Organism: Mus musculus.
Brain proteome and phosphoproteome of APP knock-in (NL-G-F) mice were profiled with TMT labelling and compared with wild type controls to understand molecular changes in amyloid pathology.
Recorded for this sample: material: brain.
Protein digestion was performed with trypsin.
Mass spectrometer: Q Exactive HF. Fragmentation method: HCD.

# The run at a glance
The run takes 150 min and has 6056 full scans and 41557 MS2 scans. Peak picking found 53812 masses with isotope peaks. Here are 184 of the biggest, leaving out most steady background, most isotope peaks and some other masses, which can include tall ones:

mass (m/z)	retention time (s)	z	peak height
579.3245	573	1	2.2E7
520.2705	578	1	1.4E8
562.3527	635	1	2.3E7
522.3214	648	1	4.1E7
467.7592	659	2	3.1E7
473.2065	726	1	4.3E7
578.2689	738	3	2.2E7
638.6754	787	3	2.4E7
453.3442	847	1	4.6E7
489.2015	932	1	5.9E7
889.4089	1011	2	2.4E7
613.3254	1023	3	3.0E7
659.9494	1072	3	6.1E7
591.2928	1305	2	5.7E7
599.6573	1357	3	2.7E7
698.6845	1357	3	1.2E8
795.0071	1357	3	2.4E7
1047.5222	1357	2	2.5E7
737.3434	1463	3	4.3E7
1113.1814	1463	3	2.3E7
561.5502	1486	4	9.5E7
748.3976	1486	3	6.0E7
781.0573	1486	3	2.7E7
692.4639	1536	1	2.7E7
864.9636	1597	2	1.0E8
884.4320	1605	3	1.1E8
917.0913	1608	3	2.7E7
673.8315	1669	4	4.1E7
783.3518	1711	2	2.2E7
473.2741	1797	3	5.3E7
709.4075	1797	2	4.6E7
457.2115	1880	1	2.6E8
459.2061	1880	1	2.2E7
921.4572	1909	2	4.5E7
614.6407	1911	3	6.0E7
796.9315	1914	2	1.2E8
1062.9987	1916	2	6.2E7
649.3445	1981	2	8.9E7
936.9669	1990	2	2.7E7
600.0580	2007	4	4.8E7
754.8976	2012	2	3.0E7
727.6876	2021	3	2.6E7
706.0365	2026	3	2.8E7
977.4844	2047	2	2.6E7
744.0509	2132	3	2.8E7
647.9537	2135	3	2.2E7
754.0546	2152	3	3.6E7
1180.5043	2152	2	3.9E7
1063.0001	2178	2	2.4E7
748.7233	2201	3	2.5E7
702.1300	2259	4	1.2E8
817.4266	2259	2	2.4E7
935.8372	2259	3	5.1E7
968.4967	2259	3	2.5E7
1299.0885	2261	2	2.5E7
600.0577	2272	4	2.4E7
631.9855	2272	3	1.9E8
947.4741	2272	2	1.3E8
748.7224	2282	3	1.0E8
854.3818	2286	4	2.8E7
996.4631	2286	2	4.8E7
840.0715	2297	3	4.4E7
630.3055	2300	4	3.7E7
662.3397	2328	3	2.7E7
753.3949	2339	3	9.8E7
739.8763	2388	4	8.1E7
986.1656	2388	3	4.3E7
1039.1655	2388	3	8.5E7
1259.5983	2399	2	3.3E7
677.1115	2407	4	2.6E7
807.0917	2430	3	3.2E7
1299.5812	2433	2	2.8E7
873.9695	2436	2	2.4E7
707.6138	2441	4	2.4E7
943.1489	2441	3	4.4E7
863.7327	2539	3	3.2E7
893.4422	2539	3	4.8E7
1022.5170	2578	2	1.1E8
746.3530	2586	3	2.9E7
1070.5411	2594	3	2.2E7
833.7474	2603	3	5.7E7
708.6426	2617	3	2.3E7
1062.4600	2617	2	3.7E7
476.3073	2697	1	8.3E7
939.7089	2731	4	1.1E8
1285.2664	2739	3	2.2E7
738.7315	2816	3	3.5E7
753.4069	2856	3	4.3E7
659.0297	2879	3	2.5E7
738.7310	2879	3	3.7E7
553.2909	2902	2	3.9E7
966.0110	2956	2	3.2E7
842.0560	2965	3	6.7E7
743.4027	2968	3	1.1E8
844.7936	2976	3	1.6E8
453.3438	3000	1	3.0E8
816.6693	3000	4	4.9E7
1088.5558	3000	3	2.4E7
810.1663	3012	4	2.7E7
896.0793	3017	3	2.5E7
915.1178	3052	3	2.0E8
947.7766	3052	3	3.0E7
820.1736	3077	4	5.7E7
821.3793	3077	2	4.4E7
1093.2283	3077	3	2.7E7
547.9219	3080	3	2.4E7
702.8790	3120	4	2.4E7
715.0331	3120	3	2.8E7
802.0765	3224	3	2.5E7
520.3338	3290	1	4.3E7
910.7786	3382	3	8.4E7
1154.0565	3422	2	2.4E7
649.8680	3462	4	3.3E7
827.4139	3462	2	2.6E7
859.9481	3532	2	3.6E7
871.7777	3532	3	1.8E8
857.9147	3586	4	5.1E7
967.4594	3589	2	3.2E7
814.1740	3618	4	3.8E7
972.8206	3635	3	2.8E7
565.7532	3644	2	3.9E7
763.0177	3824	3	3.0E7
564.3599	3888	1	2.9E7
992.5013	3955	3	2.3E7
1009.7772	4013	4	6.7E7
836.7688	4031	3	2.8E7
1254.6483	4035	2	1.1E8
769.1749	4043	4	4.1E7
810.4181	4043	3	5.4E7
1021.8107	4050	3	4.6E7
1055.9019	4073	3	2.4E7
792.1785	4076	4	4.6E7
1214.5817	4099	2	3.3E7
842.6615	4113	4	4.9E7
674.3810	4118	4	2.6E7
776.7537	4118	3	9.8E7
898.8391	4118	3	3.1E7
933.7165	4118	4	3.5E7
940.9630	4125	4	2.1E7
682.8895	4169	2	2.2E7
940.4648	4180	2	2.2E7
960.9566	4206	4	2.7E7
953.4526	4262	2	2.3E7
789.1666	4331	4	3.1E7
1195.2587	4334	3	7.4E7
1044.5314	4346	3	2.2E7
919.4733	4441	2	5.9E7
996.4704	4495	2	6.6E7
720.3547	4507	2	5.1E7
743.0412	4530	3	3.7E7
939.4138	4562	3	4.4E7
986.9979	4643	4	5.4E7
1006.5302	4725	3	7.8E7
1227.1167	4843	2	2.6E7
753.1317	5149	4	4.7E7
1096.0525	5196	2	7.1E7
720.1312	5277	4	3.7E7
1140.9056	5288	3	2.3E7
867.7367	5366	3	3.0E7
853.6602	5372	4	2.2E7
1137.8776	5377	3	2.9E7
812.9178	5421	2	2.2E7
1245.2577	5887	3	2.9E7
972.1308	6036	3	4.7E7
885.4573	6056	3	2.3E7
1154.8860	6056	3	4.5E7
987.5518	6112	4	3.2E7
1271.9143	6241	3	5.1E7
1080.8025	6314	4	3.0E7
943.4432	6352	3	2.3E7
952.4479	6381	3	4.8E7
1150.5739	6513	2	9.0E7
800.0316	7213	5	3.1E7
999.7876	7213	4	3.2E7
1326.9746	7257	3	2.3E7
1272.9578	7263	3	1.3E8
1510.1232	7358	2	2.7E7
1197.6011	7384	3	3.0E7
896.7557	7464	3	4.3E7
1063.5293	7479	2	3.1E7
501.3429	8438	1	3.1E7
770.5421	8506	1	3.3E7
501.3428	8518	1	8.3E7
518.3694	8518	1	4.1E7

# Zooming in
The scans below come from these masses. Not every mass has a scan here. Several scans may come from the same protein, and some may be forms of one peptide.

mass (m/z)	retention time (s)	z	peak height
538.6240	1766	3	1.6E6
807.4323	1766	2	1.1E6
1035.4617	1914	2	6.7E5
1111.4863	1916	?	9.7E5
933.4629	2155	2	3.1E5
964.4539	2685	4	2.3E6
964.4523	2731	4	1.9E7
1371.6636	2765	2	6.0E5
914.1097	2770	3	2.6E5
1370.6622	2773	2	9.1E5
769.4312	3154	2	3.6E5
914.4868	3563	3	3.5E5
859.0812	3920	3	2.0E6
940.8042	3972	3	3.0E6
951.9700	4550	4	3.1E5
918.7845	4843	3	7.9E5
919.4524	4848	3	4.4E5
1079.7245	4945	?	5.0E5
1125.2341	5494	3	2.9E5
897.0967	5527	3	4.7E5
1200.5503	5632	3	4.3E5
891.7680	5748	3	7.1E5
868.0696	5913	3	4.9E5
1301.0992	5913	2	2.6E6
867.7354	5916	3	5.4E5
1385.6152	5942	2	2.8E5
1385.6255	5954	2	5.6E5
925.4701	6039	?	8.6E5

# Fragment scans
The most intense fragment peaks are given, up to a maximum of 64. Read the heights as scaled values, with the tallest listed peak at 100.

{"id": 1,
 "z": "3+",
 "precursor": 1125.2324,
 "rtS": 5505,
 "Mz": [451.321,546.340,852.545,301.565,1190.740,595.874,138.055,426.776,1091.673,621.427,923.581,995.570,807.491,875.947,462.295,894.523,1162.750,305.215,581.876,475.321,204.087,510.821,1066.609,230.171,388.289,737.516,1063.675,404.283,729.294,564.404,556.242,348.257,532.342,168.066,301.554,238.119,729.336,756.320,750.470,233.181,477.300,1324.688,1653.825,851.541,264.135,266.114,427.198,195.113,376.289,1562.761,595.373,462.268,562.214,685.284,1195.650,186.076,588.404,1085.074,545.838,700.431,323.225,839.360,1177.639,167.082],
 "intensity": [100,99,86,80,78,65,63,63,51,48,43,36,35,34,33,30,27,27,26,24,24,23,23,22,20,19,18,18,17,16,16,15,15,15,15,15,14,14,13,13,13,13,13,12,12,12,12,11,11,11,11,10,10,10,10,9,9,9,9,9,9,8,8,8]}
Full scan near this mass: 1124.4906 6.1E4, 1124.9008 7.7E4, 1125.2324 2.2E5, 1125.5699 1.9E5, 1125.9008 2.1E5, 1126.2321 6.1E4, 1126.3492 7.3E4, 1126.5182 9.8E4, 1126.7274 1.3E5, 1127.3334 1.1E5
Peak labels:
- 451.321: y1+
- 564.404: y2+
- 621.427: y3+
- 750.470: y4+
- 807.491: y5+
- 894.523: y6+
- 995.570: y7+
- 1066.609: y8+
- 1195.650: y9+
- 1324.688: y10+
- 737.516: b1+
- 852.545: b2+
- 426.776: b2++
- 923.581: b3+
- 462.295: b3++
- 510.821: b4++
- 1091.673: b5+
- 546.340: b5++
- 1190.740: b6+
- 595.874: b6++
- 1177.639: y9-H2O+
- 1653.825: y13-H3PO4+
- 875.947: y14-H3PO4++
- 1063.675: a5+
- 1162.750: a6+
- 195.113: int. PP
- 305.215: tag ion
Peptide candidates: {"(tmtpro)-K(tmtpro)DAPAVPS(ph)APPS(ph)YEEATSGEGLK(tmtpro)": "very likely"}
Source protein: Protein lifeguard 2 (Faim2, Q8K097)

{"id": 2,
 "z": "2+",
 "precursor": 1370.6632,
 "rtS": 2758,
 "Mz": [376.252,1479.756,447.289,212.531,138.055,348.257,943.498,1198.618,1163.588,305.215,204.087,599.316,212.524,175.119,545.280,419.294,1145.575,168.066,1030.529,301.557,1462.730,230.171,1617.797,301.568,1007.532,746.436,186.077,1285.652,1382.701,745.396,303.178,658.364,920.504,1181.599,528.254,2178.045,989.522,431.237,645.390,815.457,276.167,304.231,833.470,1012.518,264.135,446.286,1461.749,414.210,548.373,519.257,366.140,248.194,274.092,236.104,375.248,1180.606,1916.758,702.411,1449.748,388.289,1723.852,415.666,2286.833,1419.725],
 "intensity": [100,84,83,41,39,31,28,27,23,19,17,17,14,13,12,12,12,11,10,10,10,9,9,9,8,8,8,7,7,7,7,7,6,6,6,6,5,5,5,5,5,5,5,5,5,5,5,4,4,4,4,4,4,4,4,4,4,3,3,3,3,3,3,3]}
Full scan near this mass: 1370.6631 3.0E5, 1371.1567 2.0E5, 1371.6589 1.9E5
Peak labels:
- 175.119: y1+
- 303.178: y3+
- 431.237: y4+
- 545.280: y5+
- 658.364: y6+
- 745.396: y7+
- 943.498: y9+
- 1030.529: y10+
- 1198.618: y12+
- 1285.652: y13+
- 1382.701: y14+
- 1479.756: y15+
- 376.252: b1+
- 447.289: b2+
- 645.390: b4+
- 746.436: b5+
- 833.470: b6+
- 920.504: b7+
- 1007.532: b8+
- 414.210: y4-NH3+
- 528.254: y5-NH3+
- 1012.518: y10-H2O+
- 1180.606: y12-H2O+
- 1181.599: y12-NH3+
- 1461.749: y15-H2O+
- 1462.730: y15-NH3+
- 815.457: b6-H2O+
- 989.522: b8-H2O+
- 1163.588: b10-H3PO4+
- 2178.045: b20-H2O+
- 348.257: a1+
- 419.294: a2+
- 305.215: tag ion
Peptide candidates: {"(tmtpro)-AAPTTSSSSS(ph)PPSPASPTSLNQGAR": "very likely", "(tmtpro)-AAPTTSSSS(ph)SPPSPASPTSLNQGAR": "long shot"}
Source protein: Sickle tail protein (Skt, A2AQ25)

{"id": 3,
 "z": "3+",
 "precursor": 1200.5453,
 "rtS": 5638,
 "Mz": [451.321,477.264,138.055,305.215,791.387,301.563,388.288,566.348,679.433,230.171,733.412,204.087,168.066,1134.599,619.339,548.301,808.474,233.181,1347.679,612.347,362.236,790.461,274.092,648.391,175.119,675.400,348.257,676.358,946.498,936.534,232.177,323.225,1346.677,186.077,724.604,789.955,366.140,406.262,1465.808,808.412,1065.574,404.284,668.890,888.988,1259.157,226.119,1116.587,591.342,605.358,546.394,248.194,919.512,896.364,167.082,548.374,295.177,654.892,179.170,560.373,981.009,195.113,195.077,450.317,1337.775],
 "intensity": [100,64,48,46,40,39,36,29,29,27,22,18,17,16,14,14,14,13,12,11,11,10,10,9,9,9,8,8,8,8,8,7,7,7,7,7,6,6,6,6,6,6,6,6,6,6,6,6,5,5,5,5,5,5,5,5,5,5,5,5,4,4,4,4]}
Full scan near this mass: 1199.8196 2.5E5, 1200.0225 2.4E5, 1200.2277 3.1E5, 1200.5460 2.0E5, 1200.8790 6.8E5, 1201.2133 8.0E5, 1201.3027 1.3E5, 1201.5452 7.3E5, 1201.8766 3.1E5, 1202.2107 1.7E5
Peak labels:
- 451.321: y1+
- 566.348: y2+
- 679.433: y3+
- 808.474: y4+
- 936.534: y5+
- 1065.574: y6+
- 362.236: b1+
- 477.264: b2+
- 548.301: b3+
- 619.339: b4+
- 676.358: b5+
- 791.387: b6+
- 612.347: b7++
- 668.890: b8++
- 1465.808: b9+
- 733.412: b9++
- 789.955: b10++
- 790.461: y4-H2O+
- 919.512: y5-NH3+
- 1134.599: y7-H3PO4+
- 888.988: b12-H3PO4++
- 946.498: b13-H3PO4++
- 591.342: a4+
- 546.394: int. K(tmtpro)L
- 605.358: int. GDK(tmtpro)
- 305.215: tag ion
Peptide candidates: {"(tmtpro)-GDAAGDK(tmtpro)LELS(ph)EDS(ph)PNS(ph)EQELDK(tmtpro)": "very likely"}
Source protein: Sickle tail protein (Skt, A2AQ25)

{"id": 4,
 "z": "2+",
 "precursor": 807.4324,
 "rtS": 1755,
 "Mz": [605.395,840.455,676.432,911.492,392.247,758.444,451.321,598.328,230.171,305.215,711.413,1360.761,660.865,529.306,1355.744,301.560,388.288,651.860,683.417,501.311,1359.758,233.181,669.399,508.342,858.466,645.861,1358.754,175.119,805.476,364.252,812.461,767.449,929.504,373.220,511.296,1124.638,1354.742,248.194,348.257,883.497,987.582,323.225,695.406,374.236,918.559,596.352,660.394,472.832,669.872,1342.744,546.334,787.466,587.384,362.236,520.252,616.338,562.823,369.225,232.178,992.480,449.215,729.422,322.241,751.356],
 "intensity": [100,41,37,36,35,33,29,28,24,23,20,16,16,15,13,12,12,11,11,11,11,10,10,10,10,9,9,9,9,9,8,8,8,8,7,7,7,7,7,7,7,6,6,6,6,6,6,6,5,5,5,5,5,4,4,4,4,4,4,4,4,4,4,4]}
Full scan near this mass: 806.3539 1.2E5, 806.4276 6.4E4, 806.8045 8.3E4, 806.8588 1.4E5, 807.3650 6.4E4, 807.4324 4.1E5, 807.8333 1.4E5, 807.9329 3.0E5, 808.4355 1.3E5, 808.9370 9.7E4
Peak labels:
- 451.321: y1+
- 508.342: y2+
- 605.395: y3+
- 676.432: y4+
- 805.476: y5+
- 918.559: y6+
- 392.247: b1+
- 529.306: b2+
- 587.384: y3-H2O+
- 787.466: y5-H2O+
- 987.582: y7-H3PO4+
- 1124.638: y8-H3PO4+
- 562.823: y8-H3PO4++
- 511.296: b2-H2O+
- 598.328: b3-H3PO4+
- 711.413: b4-H3PO4+
- 840.455: b5-H3PO4+
- 911.492: b6-H3PO4+
- 364.252: a1+
- 501.311: a2+
- 758.444: p-H3PO4++
- 305.215: tag ion
Peptide candidates: {"(tmtpro)-SHS(ph)LEAPGK(tmtpro)": "near certain"}
Source protein: Disks large-associated protein 3 (Dlgap3, Q6PFD5)

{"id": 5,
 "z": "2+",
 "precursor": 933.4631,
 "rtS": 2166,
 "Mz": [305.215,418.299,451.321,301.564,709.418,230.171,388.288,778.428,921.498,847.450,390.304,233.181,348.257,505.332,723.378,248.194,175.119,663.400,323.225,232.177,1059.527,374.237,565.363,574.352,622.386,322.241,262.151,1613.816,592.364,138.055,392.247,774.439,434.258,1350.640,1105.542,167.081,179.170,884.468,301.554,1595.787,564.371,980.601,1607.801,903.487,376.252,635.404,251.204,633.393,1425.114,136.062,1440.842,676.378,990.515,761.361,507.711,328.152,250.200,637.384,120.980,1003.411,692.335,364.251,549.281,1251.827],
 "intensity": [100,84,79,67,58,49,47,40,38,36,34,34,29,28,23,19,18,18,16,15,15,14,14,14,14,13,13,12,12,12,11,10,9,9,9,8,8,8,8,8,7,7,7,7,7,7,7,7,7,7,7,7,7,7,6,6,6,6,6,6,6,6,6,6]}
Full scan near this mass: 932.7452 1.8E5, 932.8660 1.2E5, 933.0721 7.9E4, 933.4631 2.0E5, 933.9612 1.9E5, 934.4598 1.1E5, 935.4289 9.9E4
Peak labels:
- 451.321: y1+
- 565.363: y2+
- 622.386: y3+
- 709.418: y4+
- 921.498: y6+
- 418.299: b1+
- 505.332: b2+
- 592.364: b3+
- 663.400: b4+
- 778.428: b5+
- 903.487: y6-H2O+
- 990.515: y7-H3PO4+
- 1105.542: y8-H3PO4+
- 1350.640: y11-H3PO4+
- 574.352: b3-H2O+
- 847.450: b6-H3PO4+
- 1059.527: b8-H3PO4+
- 390.304: a1+
- 564.371: a3+
- 635.404: a4+
- 884.468: p-H3PO4++
- 305.215: tag ion
Peptide candidates: {"(tmtpro)-LSSADS(ph)PDSGNK(tmtpro)": "near certain"}
Source protein: Sickle tail protein (Skt, A2AQ25)

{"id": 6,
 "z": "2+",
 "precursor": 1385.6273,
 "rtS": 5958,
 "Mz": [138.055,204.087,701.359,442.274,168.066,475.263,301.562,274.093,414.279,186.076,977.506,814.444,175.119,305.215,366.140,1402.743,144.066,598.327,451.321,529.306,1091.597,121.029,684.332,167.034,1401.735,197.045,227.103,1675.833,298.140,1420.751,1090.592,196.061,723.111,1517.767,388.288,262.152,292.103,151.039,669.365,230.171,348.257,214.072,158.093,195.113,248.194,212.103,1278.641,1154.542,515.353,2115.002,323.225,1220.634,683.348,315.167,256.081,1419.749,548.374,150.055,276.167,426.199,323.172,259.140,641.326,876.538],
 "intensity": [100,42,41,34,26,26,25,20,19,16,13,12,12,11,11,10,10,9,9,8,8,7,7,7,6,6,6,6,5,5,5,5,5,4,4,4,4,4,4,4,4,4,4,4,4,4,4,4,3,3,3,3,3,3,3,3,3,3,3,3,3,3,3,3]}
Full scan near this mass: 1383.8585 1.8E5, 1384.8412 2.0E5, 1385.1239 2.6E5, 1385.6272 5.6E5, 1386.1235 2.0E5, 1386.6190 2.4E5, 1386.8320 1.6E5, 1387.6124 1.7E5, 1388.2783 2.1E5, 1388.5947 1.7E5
Peak labels:
- 175.119: y1+
- 276.167: y2+
- 475.263: y4+
- 701.359: y6+
- 814.444: y7+
- 977.506: y8+
- 1090.592: y9+
- 1419.749: y12+
- 442.274: b1+
- 529.306: b2+
- 158.093: y1-NH3+
- 259.140: y2-NH3+
- 683.348: y6-H2O+
- 684.332: y6-NH3+
- 1401.735: y12-H2O+
- 1675.833: y15-NH3+
- 598.327: b3-H3PO4+
- 669.365: b4-H3PO4+
- 414.279: a1+
- 298.140: int. PEA
- 426.199: int. PEAQ
- 305.215: tag ion
- 1091.597: y9+ M+1
- 1402.743: y12-H2O+ M+1
- 1420.751: y12+ M+1
Peptide candidates: {"(tmtpro)-HSS(ph)AT(ph)ESADSIEIYIPEAQTR via the M+1 peak": "toss-up", "(tmtpro)-HSS(ph)ATES(ph)ADSIEIYIPEAQTR via the M+1 peak": "long shot", "(tmtpro)-HSS(ph)ATESADS(ph)IEIYIPEAQTR via the M+1 peak": "long shot", "(tmtpro)-HSSAT(ph)ES(ph)ADSIEIYIPEAQTR via the M+1 peak": "long shot"}
Source protein: Disks large-associated protein 3 (Dlgap3, Q6PFD5)

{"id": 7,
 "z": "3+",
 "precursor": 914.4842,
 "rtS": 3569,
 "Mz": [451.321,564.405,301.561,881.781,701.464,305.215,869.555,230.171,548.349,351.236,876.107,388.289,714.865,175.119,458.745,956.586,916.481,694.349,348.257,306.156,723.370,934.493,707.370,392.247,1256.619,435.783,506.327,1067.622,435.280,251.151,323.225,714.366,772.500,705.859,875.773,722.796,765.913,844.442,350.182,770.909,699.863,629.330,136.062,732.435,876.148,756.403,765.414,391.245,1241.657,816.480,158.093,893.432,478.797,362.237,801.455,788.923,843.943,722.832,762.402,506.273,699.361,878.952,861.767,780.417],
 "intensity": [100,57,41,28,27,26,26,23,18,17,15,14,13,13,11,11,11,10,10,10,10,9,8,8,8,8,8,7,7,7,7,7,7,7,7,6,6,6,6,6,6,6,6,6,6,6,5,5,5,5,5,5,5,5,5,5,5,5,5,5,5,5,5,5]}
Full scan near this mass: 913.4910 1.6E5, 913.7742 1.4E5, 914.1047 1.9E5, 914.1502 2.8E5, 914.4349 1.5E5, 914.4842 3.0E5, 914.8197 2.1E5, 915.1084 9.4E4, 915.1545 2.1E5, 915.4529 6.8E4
Peak labels:
- 451.321: y1+
- 564.405: y2+
- 701.464: y3+
- 351.236: y3++
- 772.500: y4+
- 869.555: y5+
- 435.280: y5++
- 956.586: y6+
- 478.797: y6++
- 392.247: b1+
- 548.349: b2+
- 732.435: b4+
- 1067.622: y7-NH3+
- 801.455: b5-H3PO4+
- 916.481: b6-H3PO4+
- 458.745: b6-H3PO4++
- 629.330: b9-H3PO4++
- 723.370: b11-H3PO4++
- 843.943: b13-H3PO4++
- 251.151: int. HL
- 306.156: int. PAH
- 305.215: tag ion
- 435.783: y5++ M+1
- 844.442: b13-H3PO4++ M+1
Peptide candidates: {"(tmtpro)-SRPSS(ph)DLNNSTLQSPAHLK(tmtpro) via the M+1 peak": "very likely", "(tmtpro)-SRPS(ph)SDLNNSTLQSPAHLK(tmtpro) via the M+1 peak": "long shot"}
Source protein: Serine/threonine-protein kinase MARK1 (Mark1, Q8VHJ5)

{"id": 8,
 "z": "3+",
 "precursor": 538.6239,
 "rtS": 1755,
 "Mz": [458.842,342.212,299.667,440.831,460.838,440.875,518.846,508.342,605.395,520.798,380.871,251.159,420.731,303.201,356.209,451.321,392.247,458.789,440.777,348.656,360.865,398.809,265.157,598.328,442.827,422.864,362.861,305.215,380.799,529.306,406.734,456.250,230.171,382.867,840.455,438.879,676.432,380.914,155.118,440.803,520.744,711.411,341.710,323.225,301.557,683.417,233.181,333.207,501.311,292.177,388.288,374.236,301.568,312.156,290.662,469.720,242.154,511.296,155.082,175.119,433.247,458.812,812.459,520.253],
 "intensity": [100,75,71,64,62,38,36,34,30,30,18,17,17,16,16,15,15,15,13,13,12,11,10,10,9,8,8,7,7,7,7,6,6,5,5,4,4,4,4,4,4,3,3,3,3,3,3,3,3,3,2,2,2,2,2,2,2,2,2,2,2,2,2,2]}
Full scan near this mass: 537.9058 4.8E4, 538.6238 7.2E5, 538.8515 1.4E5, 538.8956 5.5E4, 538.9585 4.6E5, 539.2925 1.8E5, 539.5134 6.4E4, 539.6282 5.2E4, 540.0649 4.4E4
The same neutral mass as scan 4, in a different charge state and at about the same time. Recurring here: that scan's b1+, b2+, y1+, y2+, y3+ and y4+.
Peak labels:
- 451.321: y1+
- 508.342: y2+
- 605.395: y3+
- 303.201: y3++
- 676.432: y4+
- 392.247: b1+
- 529.306: b2+
- 265.157: b2++
- 348.656: b3++
- 469.720: b5++
- 511.296: b2-H2O+
- 598.328: b3-H3PO4+
- 299.667: b3-H3PO4++
- 711.411: b4-H3PO4+
- 356.209: b4-H3PO4++
- 840.455: b5-H3PO4+
- 420.731: b5-H3PO4++
- 456.250: b6-H3PO4++
- 501.311: a2+
- 305.215: tag ion
Peptide candidates: {"(tmtpro)-SHS(ph)LEAPGK(tmtpro)": "near certain"}
Source protein: Disks large-associated protein 3 (Dlgap3, Q6PFD5)

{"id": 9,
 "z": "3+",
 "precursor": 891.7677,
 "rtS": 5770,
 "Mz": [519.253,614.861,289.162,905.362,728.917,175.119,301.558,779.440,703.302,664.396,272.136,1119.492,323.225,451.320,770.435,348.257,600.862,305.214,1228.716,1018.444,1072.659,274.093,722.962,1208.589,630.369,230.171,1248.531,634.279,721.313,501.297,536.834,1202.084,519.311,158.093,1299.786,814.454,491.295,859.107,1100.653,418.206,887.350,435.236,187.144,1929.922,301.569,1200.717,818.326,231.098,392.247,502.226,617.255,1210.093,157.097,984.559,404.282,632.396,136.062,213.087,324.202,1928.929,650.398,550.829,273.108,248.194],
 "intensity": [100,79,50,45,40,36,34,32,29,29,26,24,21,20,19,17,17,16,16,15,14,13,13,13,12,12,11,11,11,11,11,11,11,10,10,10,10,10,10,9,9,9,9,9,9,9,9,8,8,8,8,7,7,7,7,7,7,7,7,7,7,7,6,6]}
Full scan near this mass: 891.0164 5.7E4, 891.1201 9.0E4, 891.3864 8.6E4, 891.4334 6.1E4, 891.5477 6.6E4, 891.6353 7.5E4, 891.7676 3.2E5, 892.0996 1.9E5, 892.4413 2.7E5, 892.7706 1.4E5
Peak labels:
- 175.119: y1+
- 289.162: y2+
- 418.206: y3+
- 519.253: y4+
- 634.279: y5+
- 491.295: b1+
- 324.202: b2++
- 501.297: b6++
- 1100.653: b7+
- 550.829: b7++
- 1228.716: b8+
- 614.861: b8++
- 664.396: b9++
- 728.917: b10++
- 779.440: b11++
- 158.093: y1-NH3+
- 272.136: y2-NH3+
- 502.226: y4-NH3+
- 617.255: y5-NH3+
- 703.302: y6-H3PO4+
- 818.326: y7-H3PO4+
- 905.362: y8-H3PO4+
- 1018.444: y9-H3PO4+
- 1119.492: y10-H3PO4+
- 1248.531: y11-H3PO4+
- 1928.929: y18-H3PO4+
- 630.369: b2-NH3+
- 814.454: b4-NH3+
- 984.559: b6-NH3+
- 770.435: b11-H2O++
- 1072.659: a7+
- 1200.717: a8+
- 859.107: p-H3PO4+++
- 157.097: int. GV
- 213.087: int. ET-H2O
- 231.098: int. ET
- 305.214: tag ion
- 1929.922: y18-H3PO4+ M+1
Peptide candidates: {"(tmtpro)-WRPSIGVQVETISDS(ph)DTENR": "likely", "(tmtpro)-WRPSIGVQVETIS(ph)DSDTENR": "long shot"}
Source protein: Disks large-associated protein 3 (Dlgap3, Q6PFD5)

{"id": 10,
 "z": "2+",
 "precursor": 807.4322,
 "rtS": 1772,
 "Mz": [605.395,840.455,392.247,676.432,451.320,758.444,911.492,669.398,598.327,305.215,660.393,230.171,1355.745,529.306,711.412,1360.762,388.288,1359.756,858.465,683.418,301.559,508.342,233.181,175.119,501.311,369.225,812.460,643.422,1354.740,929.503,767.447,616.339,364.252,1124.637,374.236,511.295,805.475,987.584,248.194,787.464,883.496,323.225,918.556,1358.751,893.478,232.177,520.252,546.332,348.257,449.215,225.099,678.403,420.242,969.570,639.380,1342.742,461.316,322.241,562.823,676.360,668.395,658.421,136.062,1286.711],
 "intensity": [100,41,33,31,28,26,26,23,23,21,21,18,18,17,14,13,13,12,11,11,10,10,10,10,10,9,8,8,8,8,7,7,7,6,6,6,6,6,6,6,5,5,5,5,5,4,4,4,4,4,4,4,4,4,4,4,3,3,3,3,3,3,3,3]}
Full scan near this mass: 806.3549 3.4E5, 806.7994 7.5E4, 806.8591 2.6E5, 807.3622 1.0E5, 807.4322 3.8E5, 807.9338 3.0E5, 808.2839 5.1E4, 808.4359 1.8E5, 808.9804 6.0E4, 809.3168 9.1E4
Same neutral mass as scan 8, in a different charge state and at about the same time. The peaks in common include scan 8's b1+, b2+, y1+, y2+, y3+ and y4+.
Peak labels:
- 451.320: y1+
- 508.342: y2+
- 605.395: y3+
- 676.432: y4+
- 805.475: y5+
- 918.556: y6+
- 392.247: b1+
- 529.306: b2+
- 658.421: y4-H2O+
- 787.464: y5-H2O+
- 987.584: y7-H3PO4+
- 1124.637: y8-H3PO4+
- 562.823: y8-H3PO4++
- 511.295: b2-H2O+
- 598.327: b3-H3PO4+
- 711.412: b4-H3PO4+
- 840.455: b5-H3PO4+
- 911.492: b6-H3PO4+
- 364.252: a1+
- 501.311: a2+
- 758.444: p-H3PO4++
- 305.215: tag ion
Peptide candidates: {"(tmtpro)-SHS(ph)LEAPGK(tmtpro)": "near certain"}
Source protein: Disks large-associated protein 3 (Dlgap3, Q6PFD5)

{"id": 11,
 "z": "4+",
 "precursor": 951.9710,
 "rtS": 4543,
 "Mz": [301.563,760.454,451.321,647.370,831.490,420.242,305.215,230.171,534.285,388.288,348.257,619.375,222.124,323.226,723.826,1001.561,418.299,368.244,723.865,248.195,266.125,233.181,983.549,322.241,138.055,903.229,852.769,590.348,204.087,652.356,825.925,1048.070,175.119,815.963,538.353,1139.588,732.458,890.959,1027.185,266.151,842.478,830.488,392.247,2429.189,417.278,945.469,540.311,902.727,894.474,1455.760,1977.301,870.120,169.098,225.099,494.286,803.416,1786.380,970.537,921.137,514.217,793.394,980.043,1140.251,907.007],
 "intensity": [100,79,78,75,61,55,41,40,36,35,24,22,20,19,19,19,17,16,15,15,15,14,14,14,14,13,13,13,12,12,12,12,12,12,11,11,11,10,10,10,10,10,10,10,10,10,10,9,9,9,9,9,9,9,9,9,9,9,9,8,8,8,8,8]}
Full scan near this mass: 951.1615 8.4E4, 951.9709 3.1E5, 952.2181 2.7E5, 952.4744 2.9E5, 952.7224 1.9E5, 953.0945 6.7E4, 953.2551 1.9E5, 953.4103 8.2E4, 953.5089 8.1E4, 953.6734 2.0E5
Peak labels:
- 451.321: y1+
- 368.244: y3++
- 420.242: b1+
- 534.285: b2+
- 647.370: b3+
- 760.454: b4+
- 831.490: b5+
- 540.311: y7-H3PO4++
- 652.356: y9-H3PO4++
- 815.963: y12-H3PO4++
- 1048.070: y16-H3PO4++
- 1001.561: b7-H3PO4+
- 825.925: b13-H3PO4++
- 392.247: a1+
- 619.375: a3+
- 732.458: a4+
- 225.099: int. SH
- 266.125: int. HQ
- 305.215: tag ion
Peptide candidates: {"(tmtpro)-DNIIATS(ph)PVDSNHQQATLLSHTSSS(ph)QRK(tmtpro) via the M+1 peak": "long shot", "(tmtpro)-DNIIATS(ph)PVDSNHQQATLLSHT(ph)SSSQRK(tmtpro) via the M+1 peak": "long shot", "(tmtpro)-DNIIATS(ph)PVDSNHQQATLLSHTS(ph)SSQRK(tmtpro) via the M+1 peak": "long shot", "(tmtpro)-DNIIATS(ph)PVDSNHQQATLLSHTSS(ph)SQRK(tmtpro) via the M+1 peak": "long shot"}
Source protein: Astrotactin-1 (Astn1, Q61137), if the peptide is right

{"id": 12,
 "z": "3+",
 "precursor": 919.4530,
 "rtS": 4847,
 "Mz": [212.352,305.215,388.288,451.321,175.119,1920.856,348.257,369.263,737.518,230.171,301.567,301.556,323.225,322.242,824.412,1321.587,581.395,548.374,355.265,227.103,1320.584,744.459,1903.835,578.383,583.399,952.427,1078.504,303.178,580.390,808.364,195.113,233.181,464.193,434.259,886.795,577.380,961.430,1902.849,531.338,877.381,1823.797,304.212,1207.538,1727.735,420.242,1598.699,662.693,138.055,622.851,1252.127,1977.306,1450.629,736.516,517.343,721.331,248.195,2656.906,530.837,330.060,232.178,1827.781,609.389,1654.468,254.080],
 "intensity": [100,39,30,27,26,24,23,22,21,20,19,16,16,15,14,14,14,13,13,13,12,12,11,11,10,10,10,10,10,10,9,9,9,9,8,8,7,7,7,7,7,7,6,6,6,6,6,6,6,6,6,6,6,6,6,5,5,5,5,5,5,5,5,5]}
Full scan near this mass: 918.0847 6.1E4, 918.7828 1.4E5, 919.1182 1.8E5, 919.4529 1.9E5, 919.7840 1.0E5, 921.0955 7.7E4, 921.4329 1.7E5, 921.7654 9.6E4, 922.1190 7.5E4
Peak labels:
- 175.119: y1+
- 303.178: y2+
- 464.193: y3+
- 721.331: y6+
- 808.364: y7+
- 737.518: b1+
- 369.263: b1++
- 530.837: b4++
- 877.381: y8-H3PO4+
- 1320.584: y13-H3PO4+
- 305.215: tag ion
- 531.338: b4++ M+1
- 1321.587: y13-H3PO4+ M+1
Peptide candidates: {"[+304.2071]-K[+304.2071]PPEFEGGESLS[+79.9663]SGSLC[+58.0055]QR via the M+2 peak": "likely", "[+304.2071]-K[+304.2071]PPEFEGGES[+79.9663]LSSGSLC[+58.0055]QR via the M+2 peak": "long shot"}
Source protein: Serine/threonine-protein kinase MARK1 (Mark1, Q8VHJ5)

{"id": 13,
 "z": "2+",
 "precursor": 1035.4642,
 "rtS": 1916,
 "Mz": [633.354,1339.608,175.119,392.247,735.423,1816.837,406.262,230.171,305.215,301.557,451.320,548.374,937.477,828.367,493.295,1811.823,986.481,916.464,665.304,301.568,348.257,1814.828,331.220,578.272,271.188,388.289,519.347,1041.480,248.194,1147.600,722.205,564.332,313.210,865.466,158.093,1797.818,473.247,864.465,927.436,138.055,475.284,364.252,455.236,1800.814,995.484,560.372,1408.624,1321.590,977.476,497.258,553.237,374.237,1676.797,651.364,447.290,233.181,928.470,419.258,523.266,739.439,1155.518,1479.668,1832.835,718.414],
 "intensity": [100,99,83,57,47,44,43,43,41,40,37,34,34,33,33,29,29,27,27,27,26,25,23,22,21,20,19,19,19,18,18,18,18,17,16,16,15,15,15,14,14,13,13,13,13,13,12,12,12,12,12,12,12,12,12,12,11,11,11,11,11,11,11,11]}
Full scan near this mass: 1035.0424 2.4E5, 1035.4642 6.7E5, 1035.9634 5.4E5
Peak labels:
- 175.119: y1+
- 578.272: y6+
- 665.304: y7+
- 927.436: y9+
- 1041.480: y10+
- 1155.518: y11+
- 1339.608: y13+
- 392.247: b1+
- 493.295: b2+
- 564.332: b3+
- 158.093: y1-NH3+
- 1321.590: y13-H2O+
- 1408.624: y14-H3PO4+
- 1479.668: y15-H3PO4+
- 475.284: b2-H2O+
- 633.354: b4-H3PO4+
- 364.252: a1+
- 986.481: p-H3PO4++
- 305.215: tag ion
Peptide candidates: {"(tmtpro)-STAS(ph)PSNNVYSGGSMAR": "likely", "(tmtpro)-STASPS(ph)NNVYSGGSMAR": "long shot"}
Source protein: Serine/threonine-protein kinase MARK1 (Mark1, Q8VHJ5)

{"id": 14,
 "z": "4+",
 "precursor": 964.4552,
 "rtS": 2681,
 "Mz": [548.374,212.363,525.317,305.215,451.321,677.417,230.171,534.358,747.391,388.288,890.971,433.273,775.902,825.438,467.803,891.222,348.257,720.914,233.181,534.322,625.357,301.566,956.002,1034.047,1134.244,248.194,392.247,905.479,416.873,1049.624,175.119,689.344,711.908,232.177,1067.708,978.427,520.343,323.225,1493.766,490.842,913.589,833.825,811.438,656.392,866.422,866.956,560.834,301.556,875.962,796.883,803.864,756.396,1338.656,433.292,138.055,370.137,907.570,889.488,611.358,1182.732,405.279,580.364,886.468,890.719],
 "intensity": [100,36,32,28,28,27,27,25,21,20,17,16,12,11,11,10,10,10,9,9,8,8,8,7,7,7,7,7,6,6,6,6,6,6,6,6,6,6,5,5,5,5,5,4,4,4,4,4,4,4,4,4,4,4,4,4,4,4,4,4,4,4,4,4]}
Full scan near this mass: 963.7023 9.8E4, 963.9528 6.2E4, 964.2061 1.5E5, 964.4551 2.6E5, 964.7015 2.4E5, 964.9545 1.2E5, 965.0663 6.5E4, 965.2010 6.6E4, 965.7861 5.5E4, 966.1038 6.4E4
Peak labels:
- 451.321: y1+
- 548.374: y2+
- 677.417: y3+
- 392.247: b1+
- 305.215: tag ion
Peptide candidates: {"(tmtpro)-SIT(ph)VS(ph)ALPFLRENDLSIMHS(ph)PSAS(ph)EPK(tmtpro)": "long shot", "(tmtpro)-SIT(ph)VS(ph)ALPFLRENDLSIMHS(ph)PS(ph)ASEPK(tmtpro)": "long shot", "(tmtpro)-SIT(ph)VS(ph)ALPFLRENDLS(ph)IMHS(ph)PSASEPK(tmtpro)": "long shot", "(tmtpro)-SITVS(ph)ALPFLRENDLS(ph)IMHS(ph)PSAS(ph)EPK(tmtpro)": "long shot"}
Source protein: Astrotactin-1 (Astn1, Q61137), if the peptide is right

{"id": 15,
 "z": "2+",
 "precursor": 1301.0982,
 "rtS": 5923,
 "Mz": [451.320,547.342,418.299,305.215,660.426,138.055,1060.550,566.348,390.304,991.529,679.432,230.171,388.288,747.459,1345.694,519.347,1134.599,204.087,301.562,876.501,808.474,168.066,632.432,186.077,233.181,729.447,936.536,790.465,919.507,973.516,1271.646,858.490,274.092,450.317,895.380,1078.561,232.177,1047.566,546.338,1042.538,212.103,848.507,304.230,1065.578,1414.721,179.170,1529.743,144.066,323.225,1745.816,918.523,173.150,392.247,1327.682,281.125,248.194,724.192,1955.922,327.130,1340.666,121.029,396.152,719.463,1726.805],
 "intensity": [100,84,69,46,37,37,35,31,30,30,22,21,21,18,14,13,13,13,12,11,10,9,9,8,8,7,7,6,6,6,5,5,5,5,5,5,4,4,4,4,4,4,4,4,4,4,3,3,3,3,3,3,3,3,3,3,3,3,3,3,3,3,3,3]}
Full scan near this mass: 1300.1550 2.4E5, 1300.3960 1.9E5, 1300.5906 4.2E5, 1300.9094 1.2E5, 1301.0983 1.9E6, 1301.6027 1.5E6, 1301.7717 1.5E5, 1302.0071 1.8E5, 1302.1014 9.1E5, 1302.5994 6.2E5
Compared with scan 3, the neutral mass is about 998.43 Da lighter. The peaks in common include that scan's y1+, y2+, y3+, y4+, y5+ and y6+.
Peak labels:
- 451.320: y1+
- 566.348: y2+
- 679.432: y3+
- 808.474: y4+
- 936.536: y5+
- 1065.578: y6+
- 418.299: b1+
- 547.342: b2+
- 660.426: b3+
- 747.459: b4+
- 876.501: b5+
- 991.529: b6+
- 790.465: y4-H2O+
- 918.523: y5-H2O+
- 919.507: y5-NH3+
- 1047.566: y6-H2O+
- 1134.599: y7-H3PO4+
- 1345.694: y9-H3PO4+
- 729.447: b4-H2O+
- 858.490: b5-H2O+
- 973.516: b6-H2O+
- 1060.550: b7-H3PO4+
- 1271.646: b9-H3PO4+
- 390.304: a1+
- 519.347: a2+
- 632.432: a3+
- 719.463: a4+
- 848.507: a5+
- 212.103: int. PN
- 305.215: tag ion
Peptide candidates: {"(tmtpro)-LELSEDS(ph)PNS(ph)EQELDK(tmtpro)": "near certain"}
Source protein: Sickle tail protein (Skt, A2AQ25)

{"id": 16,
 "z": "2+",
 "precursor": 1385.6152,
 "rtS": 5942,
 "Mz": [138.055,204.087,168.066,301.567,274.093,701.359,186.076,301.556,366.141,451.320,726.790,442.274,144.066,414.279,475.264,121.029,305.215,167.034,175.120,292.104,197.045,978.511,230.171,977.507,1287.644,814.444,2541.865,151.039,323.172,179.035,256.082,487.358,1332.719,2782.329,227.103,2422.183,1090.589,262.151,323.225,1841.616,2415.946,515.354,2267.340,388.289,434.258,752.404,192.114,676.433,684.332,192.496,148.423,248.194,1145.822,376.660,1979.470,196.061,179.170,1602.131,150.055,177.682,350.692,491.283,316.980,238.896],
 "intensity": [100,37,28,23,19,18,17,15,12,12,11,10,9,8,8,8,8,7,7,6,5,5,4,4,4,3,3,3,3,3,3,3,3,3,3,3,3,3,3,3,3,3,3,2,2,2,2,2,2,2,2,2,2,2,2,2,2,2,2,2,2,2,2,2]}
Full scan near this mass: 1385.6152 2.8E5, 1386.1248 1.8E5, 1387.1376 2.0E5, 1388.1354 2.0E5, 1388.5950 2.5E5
Peak labels:
- 175.120: y1+
- 475.264: y4+
- 701.359: y6+
- 814.444: y7+
- 977.507: y8+
- 1090.589: y9+
- 1332.719: y11+
- 442.274: b1+
- 684.332: y6-NH3+
- 414.279: a1+
- 305.215: tag ion
- 978.511: y8+ M+1
Peptide candidates: {"(tmtpro)-HSS(ph)ATESADS(ph)IEIYIPEAQTR via the M+1 peak": "long shot", "(tmtpro)-HS(ph)S(ph)ATESADSIEIYIPEAQTR via the M+1 peak": "long shot", "(tmtpro)-HSS(ph)ATES(ph)ADSIEIYIPEAQTR via the M+1 peak": "long shot", "(tmtpro)-HS(ph)SATESADS(ph)IEIYIPEAQTR via the M+1 peak": "long shot"}
Source protein: Disks large-associated protein 3 (Dlgap3, Q6PFD5), if the peptide is right

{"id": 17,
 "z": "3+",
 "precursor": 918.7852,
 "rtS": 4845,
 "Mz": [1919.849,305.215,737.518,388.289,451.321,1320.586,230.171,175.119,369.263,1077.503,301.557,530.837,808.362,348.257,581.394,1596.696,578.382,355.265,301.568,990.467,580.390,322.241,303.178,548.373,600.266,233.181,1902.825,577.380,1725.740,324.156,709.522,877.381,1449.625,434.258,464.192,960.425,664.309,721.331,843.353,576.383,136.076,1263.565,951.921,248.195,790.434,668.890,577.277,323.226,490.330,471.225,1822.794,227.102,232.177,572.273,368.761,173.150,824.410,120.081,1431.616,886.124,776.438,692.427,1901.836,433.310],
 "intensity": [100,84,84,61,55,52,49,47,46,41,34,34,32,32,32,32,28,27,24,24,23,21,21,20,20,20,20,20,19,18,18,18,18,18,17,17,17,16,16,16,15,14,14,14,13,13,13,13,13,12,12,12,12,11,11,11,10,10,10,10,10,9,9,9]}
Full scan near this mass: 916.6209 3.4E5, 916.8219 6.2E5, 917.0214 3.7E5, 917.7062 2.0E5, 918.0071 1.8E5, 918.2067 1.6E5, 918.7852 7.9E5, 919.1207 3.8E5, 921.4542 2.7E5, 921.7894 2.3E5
Peak labels:
- 175.119: y1+
- 303.178: y2+
- 464.192: y3+
- 577.277: y4+
- 664.309: y5+
- 721.331: y6+
- 808.362: y7+
- 737.518: b1+
- 369.263: b1++
- 530.837: b4++
- 668.890: b6++
- 790.434: b9++
- 877.381: y8-H3PO4+
- 990.467: y9-H3PO4+
- 1077.503: y10-H3PO4+
- 1263.565: y12-H3PO4+
- 1320.586: y13-H3PO4+
- 1449.625: y14-H3PO4+
- 1596.696: y15-H3PO4+
- 1725.740: y16-H3PO4+
- 1822.794: y17-H3PO4+
- 1919.849: y18-H3PO4+
- 960.425: y18-H3PO4++
- 709.522: a1+
- 886.124: p-H3PO4+++
- 227.102: int. PE
- 324.156: int. PPE
- 471.225: int. PPEF
- 600.266: int. PPEFE
- 120.081: Imm-F
- 305.215: tag ion
Peptide candidates: {"[+304.2071]-K[+304.2071]PPEFEGGESLS[+79.9663]SGSLC[+58.0055]QR": "very likely"}
Source protein: Serine/threonine-protein kinase MARK1 (Mark1, Q8VHJ5)

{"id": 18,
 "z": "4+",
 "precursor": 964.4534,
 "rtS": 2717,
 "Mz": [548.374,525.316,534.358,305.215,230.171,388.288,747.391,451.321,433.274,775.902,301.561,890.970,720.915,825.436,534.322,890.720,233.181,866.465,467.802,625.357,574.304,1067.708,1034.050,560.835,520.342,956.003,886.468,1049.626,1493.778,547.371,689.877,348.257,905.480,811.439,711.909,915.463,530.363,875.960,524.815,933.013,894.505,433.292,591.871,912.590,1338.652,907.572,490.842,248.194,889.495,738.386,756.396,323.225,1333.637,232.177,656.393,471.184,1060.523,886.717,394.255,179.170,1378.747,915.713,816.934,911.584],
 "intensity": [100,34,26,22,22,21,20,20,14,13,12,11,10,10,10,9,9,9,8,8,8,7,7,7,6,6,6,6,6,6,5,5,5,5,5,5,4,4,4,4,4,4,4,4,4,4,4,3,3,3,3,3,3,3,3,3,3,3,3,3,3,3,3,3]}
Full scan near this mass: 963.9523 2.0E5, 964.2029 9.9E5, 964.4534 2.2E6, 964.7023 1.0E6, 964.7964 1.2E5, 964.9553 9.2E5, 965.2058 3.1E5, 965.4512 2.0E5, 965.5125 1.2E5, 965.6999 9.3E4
Peak labels: no assignments
Peptide candidates: no confident match

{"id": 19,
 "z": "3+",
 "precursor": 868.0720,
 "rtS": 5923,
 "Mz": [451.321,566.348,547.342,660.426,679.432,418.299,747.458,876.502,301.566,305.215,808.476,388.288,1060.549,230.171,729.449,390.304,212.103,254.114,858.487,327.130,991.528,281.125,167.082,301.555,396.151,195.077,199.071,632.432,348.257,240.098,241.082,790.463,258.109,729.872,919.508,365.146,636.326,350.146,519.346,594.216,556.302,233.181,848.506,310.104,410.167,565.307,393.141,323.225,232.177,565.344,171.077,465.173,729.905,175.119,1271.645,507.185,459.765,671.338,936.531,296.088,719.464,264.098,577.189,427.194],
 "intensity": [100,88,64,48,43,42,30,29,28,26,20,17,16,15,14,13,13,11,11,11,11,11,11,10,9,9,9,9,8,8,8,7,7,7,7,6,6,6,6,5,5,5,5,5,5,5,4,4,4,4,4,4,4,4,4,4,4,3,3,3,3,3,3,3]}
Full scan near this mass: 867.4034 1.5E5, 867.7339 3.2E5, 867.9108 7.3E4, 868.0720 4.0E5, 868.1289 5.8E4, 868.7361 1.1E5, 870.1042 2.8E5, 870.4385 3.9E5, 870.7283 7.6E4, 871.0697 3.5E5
Peak labels:
- 451.321: y1+
- 566.348: y2+
- 679.432: y3+
- 808.476: y4+
- 936.531: y5+
- 418.299: b1+
- 547.342: b2+
- 660.426: b3+
- 747.458: b4+
- 876.502: b5+
- 991.528: b6+
- 790.463: y4-H2O+
- 919.508: y5-NH3+
- 459.765: y5-H2O++
- 729.449: b4-H2O+
- 858.487: b5-H2O+
- 1060.549: b7-H3PO4+
- 1271.645: b9-H3PO4+
- 390.304: a1+
- 519.346: a2+
- 632.432: a3+
- 719.464: a4+
- 848.506: a5+
- 212.103: int. PN
- 240.098: int. EQ-H2O
- 258.109: int. EQ
- 305.215: tag ion
Peptide candidates: {"(tmtpro)-LELSEDS(ph)PNS(ph)EQELDK(tmtpro) via the M+1 peak": "near certain"}
Source protein: Sickle tail protein (Skt, A2AQ25)

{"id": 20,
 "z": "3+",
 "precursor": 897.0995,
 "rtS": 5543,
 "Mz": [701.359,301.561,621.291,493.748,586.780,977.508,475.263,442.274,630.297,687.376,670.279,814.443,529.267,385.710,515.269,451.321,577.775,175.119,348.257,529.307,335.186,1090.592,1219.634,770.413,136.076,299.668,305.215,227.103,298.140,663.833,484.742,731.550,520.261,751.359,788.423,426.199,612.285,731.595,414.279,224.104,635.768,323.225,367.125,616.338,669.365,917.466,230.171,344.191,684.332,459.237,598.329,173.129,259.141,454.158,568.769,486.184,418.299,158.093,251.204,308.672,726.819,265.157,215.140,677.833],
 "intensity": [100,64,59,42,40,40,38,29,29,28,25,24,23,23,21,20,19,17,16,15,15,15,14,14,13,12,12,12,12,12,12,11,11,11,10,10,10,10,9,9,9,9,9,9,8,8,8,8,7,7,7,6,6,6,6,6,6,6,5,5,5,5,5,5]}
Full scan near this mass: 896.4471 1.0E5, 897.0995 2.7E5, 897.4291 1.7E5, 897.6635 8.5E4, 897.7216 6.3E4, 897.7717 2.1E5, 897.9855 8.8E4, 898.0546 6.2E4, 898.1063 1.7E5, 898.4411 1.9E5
Peak labels:
- 175.119: y1+
- 475.263: y4+
- 701.359: y6+
- 814.443: y7+
- 977.508: y8+
- 1090.592: y9+
- 1219.634: y10+
- 442.274: b1+
- 529.307: b2+
- 265.157: b2++
- 616.338: b3+
- 308.672: b3++
- 687.376: b4+
- 344.191: b4++
- 788.423: b5+
- 917.466: b6+
- 459.237: b6++
- 635.768: b9++
- 158.093: y1-NH3+
- 259.141: y2-NH3+
- 684.332: y6-NH3+
- 598.329: b3-H2O+
- 299.668: b3-H2O++
- 669.365: b4-H2O+
- 335.186: b4-H2O++
- 770.413: b5-H2O+
- 385.710: b5-H2O++
- 493.748: b7-H3PO4++
- 529.267: b8-H3PO4++
- 586.780: b9-H3PO4++
- 630.297: b10-H3PO4++
- 670.279: b10-H2O++
- 726.819: b11-H2O++
- 751.359: b12-H3PO4++
- 414.279: a1+
- 227.103: int. PE
- 298.140: int. PEA
- 426.199: int. PEAQ
- 136.076: Imm-Y
- 305.215: tag ion
Peptide candidates: {"(tmtpro)-HSSATES(ph)ADSIEIYIPEAQTR": "near certain"}
Source protein: Disks large-associated protein 3 (Dlgap3, Q6PFD5)

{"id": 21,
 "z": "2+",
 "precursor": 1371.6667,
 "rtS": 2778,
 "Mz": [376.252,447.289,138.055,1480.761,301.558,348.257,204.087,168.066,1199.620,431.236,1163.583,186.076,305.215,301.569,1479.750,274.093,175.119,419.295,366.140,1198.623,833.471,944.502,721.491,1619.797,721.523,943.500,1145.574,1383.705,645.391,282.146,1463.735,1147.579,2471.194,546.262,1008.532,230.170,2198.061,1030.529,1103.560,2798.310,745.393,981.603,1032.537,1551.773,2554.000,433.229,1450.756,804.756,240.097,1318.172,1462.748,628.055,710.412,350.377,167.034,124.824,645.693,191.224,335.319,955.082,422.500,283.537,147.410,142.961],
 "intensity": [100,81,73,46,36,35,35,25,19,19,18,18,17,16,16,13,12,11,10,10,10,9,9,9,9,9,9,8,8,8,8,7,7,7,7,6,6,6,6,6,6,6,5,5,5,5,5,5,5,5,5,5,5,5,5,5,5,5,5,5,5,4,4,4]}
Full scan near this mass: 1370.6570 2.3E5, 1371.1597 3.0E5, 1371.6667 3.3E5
Peak labels:
- 175.119: y1+
- 431.236: y4+
- 745.393: y7+
- 943.500: y9+
- 1030.529: y10+
- 1198.623: y12+
- 1479.750: y15+
- 376.252: b1+
- 447.289: b2+
- 645.391: b4+
- 833.471: b6+
- 1163.583: b10-H3PO4+
- 348.257: a1+
- 419.295: a2+
- 282.146: int. PPS
- 305.215: tag ion
- 944.502: y9+ M+1
- 1199.620: y12+ M+1
- 1480.761: y15+ M+1
Peptide candidates: {"(tmtpro)-AAPTTSSSSS(ph)PPSPASPTSLNQGAR via the M+2 peak": "toss-up", "(tmtpro)-AAPTTSS(ph)SSSPPSPASPTSLNQGAR via the M+2 peak": "long shot", "(tmtpro)-AAPTTSSS(ph)SSPPSPASPTSLNQGAR via the M+2 peak": "long shot", "(tmtpro)-AAPTTSSSS(ph)SPPSPASPTSLNQGAR via the M+2 peak": "long shot"}
Source protein: Sickle tail protein (Skt, A2AQ25)

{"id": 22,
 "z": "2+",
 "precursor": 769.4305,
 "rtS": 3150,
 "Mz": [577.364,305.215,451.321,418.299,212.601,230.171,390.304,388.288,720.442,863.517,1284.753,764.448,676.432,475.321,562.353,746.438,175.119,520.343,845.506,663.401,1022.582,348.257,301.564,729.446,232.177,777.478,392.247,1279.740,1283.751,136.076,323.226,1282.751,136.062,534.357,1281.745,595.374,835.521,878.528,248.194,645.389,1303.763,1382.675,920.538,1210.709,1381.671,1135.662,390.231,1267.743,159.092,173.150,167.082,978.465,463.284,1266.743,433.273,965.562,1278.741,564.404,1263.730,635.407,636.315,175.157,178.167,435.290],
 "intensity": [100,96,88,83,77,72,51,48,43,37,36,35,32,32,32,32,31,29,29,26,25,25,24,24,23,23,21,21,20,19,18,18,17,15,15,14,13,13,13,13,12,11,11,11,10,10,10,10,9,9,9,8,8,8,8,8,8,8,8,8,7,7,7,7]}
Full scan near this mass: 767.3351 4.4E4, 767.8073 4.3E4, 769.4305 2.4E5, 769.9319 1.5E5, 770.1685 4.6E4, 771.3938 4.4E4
Peak labels:
- 451.321: y1+
- 418.299: b1+
- 475.321: b2+
- 562.353: b3+
- 663.401: b4+
- 764.448: b5+
- 863.517: b6+
- 920.538: b7+
- 520.343: y2-H3PO4+
- 577.364: y3-H3PO4+
- 676.432: y4-H3PO4+
- 777.478: y5-H3PO4+
- 878.528: y6-H3PO4+
- 965.562: y7-H3PO4+
- 1022.582: y8-H3PO4+
- 645.389: b4-H2O+
- 746.438: b5-H2O+
- 845.506: b6-H2O+
- 390.304: a1+
- 534.357: a3+
- 635.407: a4+
- 835.521: a6+
- 720.442: p-H3PO4++
- 305.215: tag ion
Peptide candidates: {"(tmtpro)-LGSTTVGS(ph)K(tmtpro)": "near certain"}
Source protein: Serine/threonine-protein kinase MARK1 (Mark1, Q8VHJ5)

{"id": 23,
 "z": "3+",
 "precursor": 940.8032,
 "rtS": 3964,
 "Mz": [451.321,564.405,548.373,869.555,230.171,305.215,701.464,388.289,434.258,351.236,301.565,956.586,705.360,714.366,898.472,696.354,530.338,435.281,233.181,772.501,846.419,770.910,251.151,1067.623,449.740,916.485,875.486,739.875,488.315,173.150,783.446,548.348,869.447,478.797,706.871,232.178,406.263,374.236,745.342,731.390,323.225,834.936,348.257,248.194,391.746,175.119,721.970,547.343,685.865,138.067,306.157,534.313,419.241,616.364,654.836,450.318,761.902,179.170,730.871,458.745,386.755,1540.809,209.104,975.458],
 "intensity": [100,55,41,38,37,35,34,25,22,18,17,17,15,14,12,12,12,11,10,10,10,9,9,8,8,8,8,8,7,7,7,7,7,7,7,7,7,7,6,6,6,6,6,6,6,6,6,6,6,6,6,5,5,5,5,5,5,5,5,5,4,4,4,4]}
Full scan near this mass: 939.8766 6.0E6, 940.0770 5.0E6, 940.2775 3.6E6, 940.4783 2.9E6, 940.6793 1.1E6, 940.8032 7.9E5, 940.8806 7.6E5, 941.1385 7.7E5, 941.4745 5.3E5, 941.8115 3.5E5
Peak labels:
- 451.321: y1+
- 564.405: y2+
- 701.464: y3+
- 351.236: y3++
- 772.501: y4+
- 386.755: y4++
- 869.555: y5+
- 435.281: y5++
- 956.586: y6+
- 478.797: y6++
- 548.348: b2+
- 1067.623: y7-NH3+
- 534.313: y7-NH3++
- 530.338: b2-H2O+
- 916.485: b6-H3PO4+
- 458.745: b6-H3PO4++
- 209.104: int. AH
- 251.151: int. HL
- 306.157: int. PAH
- 419.241: int. PAHL
- 305.215: tag ion
Peptide candidates: {"(tmtpro)-SRPSS(ph)DLNNS(ph)TLQSPAHLK(tmtpro)": "long shot", "(tmtpro)-SRPS(ph)SDLNNS(ph)TLQSPAHLK(tmtpro)": "long shot", "(tmtpro)-SRPSS(ph)DLNNST(ph)LQSPAHLK(tmtpro)": "long shot", "(tmtpro)-SRPS(ph)SDLNNST(ph)LQSPAHLK(tmtpro)": "long shot"}
Source protein: Serine/threonine-protein kinase MARK1 (Mark1, Q8VHJ5), if the peptide is right

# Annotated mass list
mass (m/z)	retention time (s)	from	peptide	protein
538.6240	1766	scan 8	(tmtpro)-SHS(ph)LEAPGK(tmtpro)	Dlgap3
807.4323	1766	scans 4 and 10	(tmtpro)-SHS(ph)LEAPGK(tmtpro)	Dlgap3
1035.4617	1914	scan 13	(tmtpro)-STAS(ph)PSNNVYSGGSMAR (site uncertain)	Mark1
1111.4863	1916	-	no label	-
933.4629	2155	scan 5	(tmtpro)-LSSADS(ph)PDSGNK(tmtpro)	Skt
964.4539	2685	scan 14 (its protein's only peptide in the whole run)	(tmtpro)-SIT(ph)VS(ph)ALPFLRENDLSIMHS(ph)PSAS(ph)EPK(tmtpro) (only a guess)	Astn1, if the peptide is right (rests on one peptide)
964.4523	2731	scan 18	no label	-
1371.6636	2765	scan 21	(tmtpro)-AAPTTSSSSS(ph)PPSPASPTSLNQGAR via the M+2 peak (site uncertain)	Skt
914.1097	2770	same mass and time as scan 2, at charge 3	(tmtpro)-AAPTTSSSSS(ph)PPSPASPTSLNQGAR (site uncertain)	Skt
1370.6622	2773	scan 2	(tmtpro)-AAPTTSSSSS(ph)PPSPASPTSLNQGAR (site uncertain)	Skt
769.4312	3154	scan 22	(tmtpro)-LGSTTVGS(ph)K(tmtpro)	Mark1
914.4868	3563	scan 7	(tmtpro)-SRPSS(ph)DLNNSTLQSPAHLK(tmtpro) via the M+1 peak (site uncertain)	Mark1
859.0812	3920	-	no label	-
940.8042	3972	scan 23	(tmtpro)-SRPSS(ph)DLNNS(ph)TLQSPAHLK(tmtpro) (only a guess)	Mark1, if the peptide is right
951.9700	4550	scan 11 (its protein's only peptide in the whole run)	(tmtpro)-DNIIATS(ph)PVDSNHQQATLLSHTSSS(ph)QRK(tmtpro) via the M+1 peak (only a guess)	Astn1, if the peptide is right (rests on one peptide)
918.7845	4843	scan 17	[+304.2071]-K[+304.2071]PPEFEGGESLS[+79.9663]SGSLC[+58.0055]QR	Mark1
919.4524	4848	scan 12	[+304.2071]-K[+304.2071]PPEFEGGESLS[+79.9663]SGSLC[+58.0055]QR via the M+2 peak (site uncertain)	Mark1
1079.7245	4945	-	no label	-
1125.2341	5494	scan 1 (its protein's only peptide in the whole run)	(tmtpro)-K(tmtpro)DAPAVPS(ph)APPS(ph)YEEATSGEGLK(tmtpro)	Faim2 (rests on one peptide)
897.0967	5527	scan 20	(tmtpro)-HSSATES(ph)ADSIEIYIPEAQTR	Dlgap3
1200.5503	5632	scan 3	(tmtpro)-GDAAGDK(tmtpro)LELS(ph)EDS(ph)PNS(ph)EQELDK(tmtpro)	Skt
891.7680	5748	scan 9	(tmtpro)-WRPSIGVQVETISDS(ph)DTENR (site uncertain)	Dlgap3
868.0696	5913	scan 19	(tmtpro)-LELSEDS(ph)PNS(ph)EQELDK(tmtpro) via the M+1 peak	Skt
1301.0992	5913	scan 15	(tmtpro)-LELSEDS(ph)PNS(ph)EQELDK(tmtpro)	Skt
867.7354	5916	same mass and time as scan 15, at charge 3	(tmtpro)-LELSEDS(ph)PNS(ph)EQELDK(tmtpro)	Skt
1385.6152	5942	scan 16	(tmtpro)-HSS(ph)ATESADS(ph)IEIYIPEAQTR via the M+1 peak (only a guess)	Dlgap3, if the peptide is right
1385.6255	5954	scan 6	(tmtpro)-HSS(ph)AT(ph)ESADSIEIYIPEAQTR via the M+1 peak (site uncertain)	Dlgap3
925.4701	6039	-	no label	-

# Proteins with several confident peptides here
- Scans 2, 3, 5, 15, 19 and 21: 4 peptides of Sickle tail protein (Skt, A2AQ25). These scans cover residues 1022-1044, 1549-1560 and 1890-1914 of its 1946 residues.
- Scans 4, 6, 8, 9, 10 and 20: 3 peptides of Disks large-associated protein 3 (Dlgap3, Q6PFD5). These scans cover residues 183-191, 629-648 and 956-976 of its 977 residues. Scan 16 may belong here too.
- Scans 7, 12, 13, 17 and 22: 4 peptides of Serine/threonine-protein kinase MARK1 (Mark1, Q8VHJ5). These scans cover residues 371-408, 461-469 and 485-501 of its 795 residues. Scan 23 may belong here too.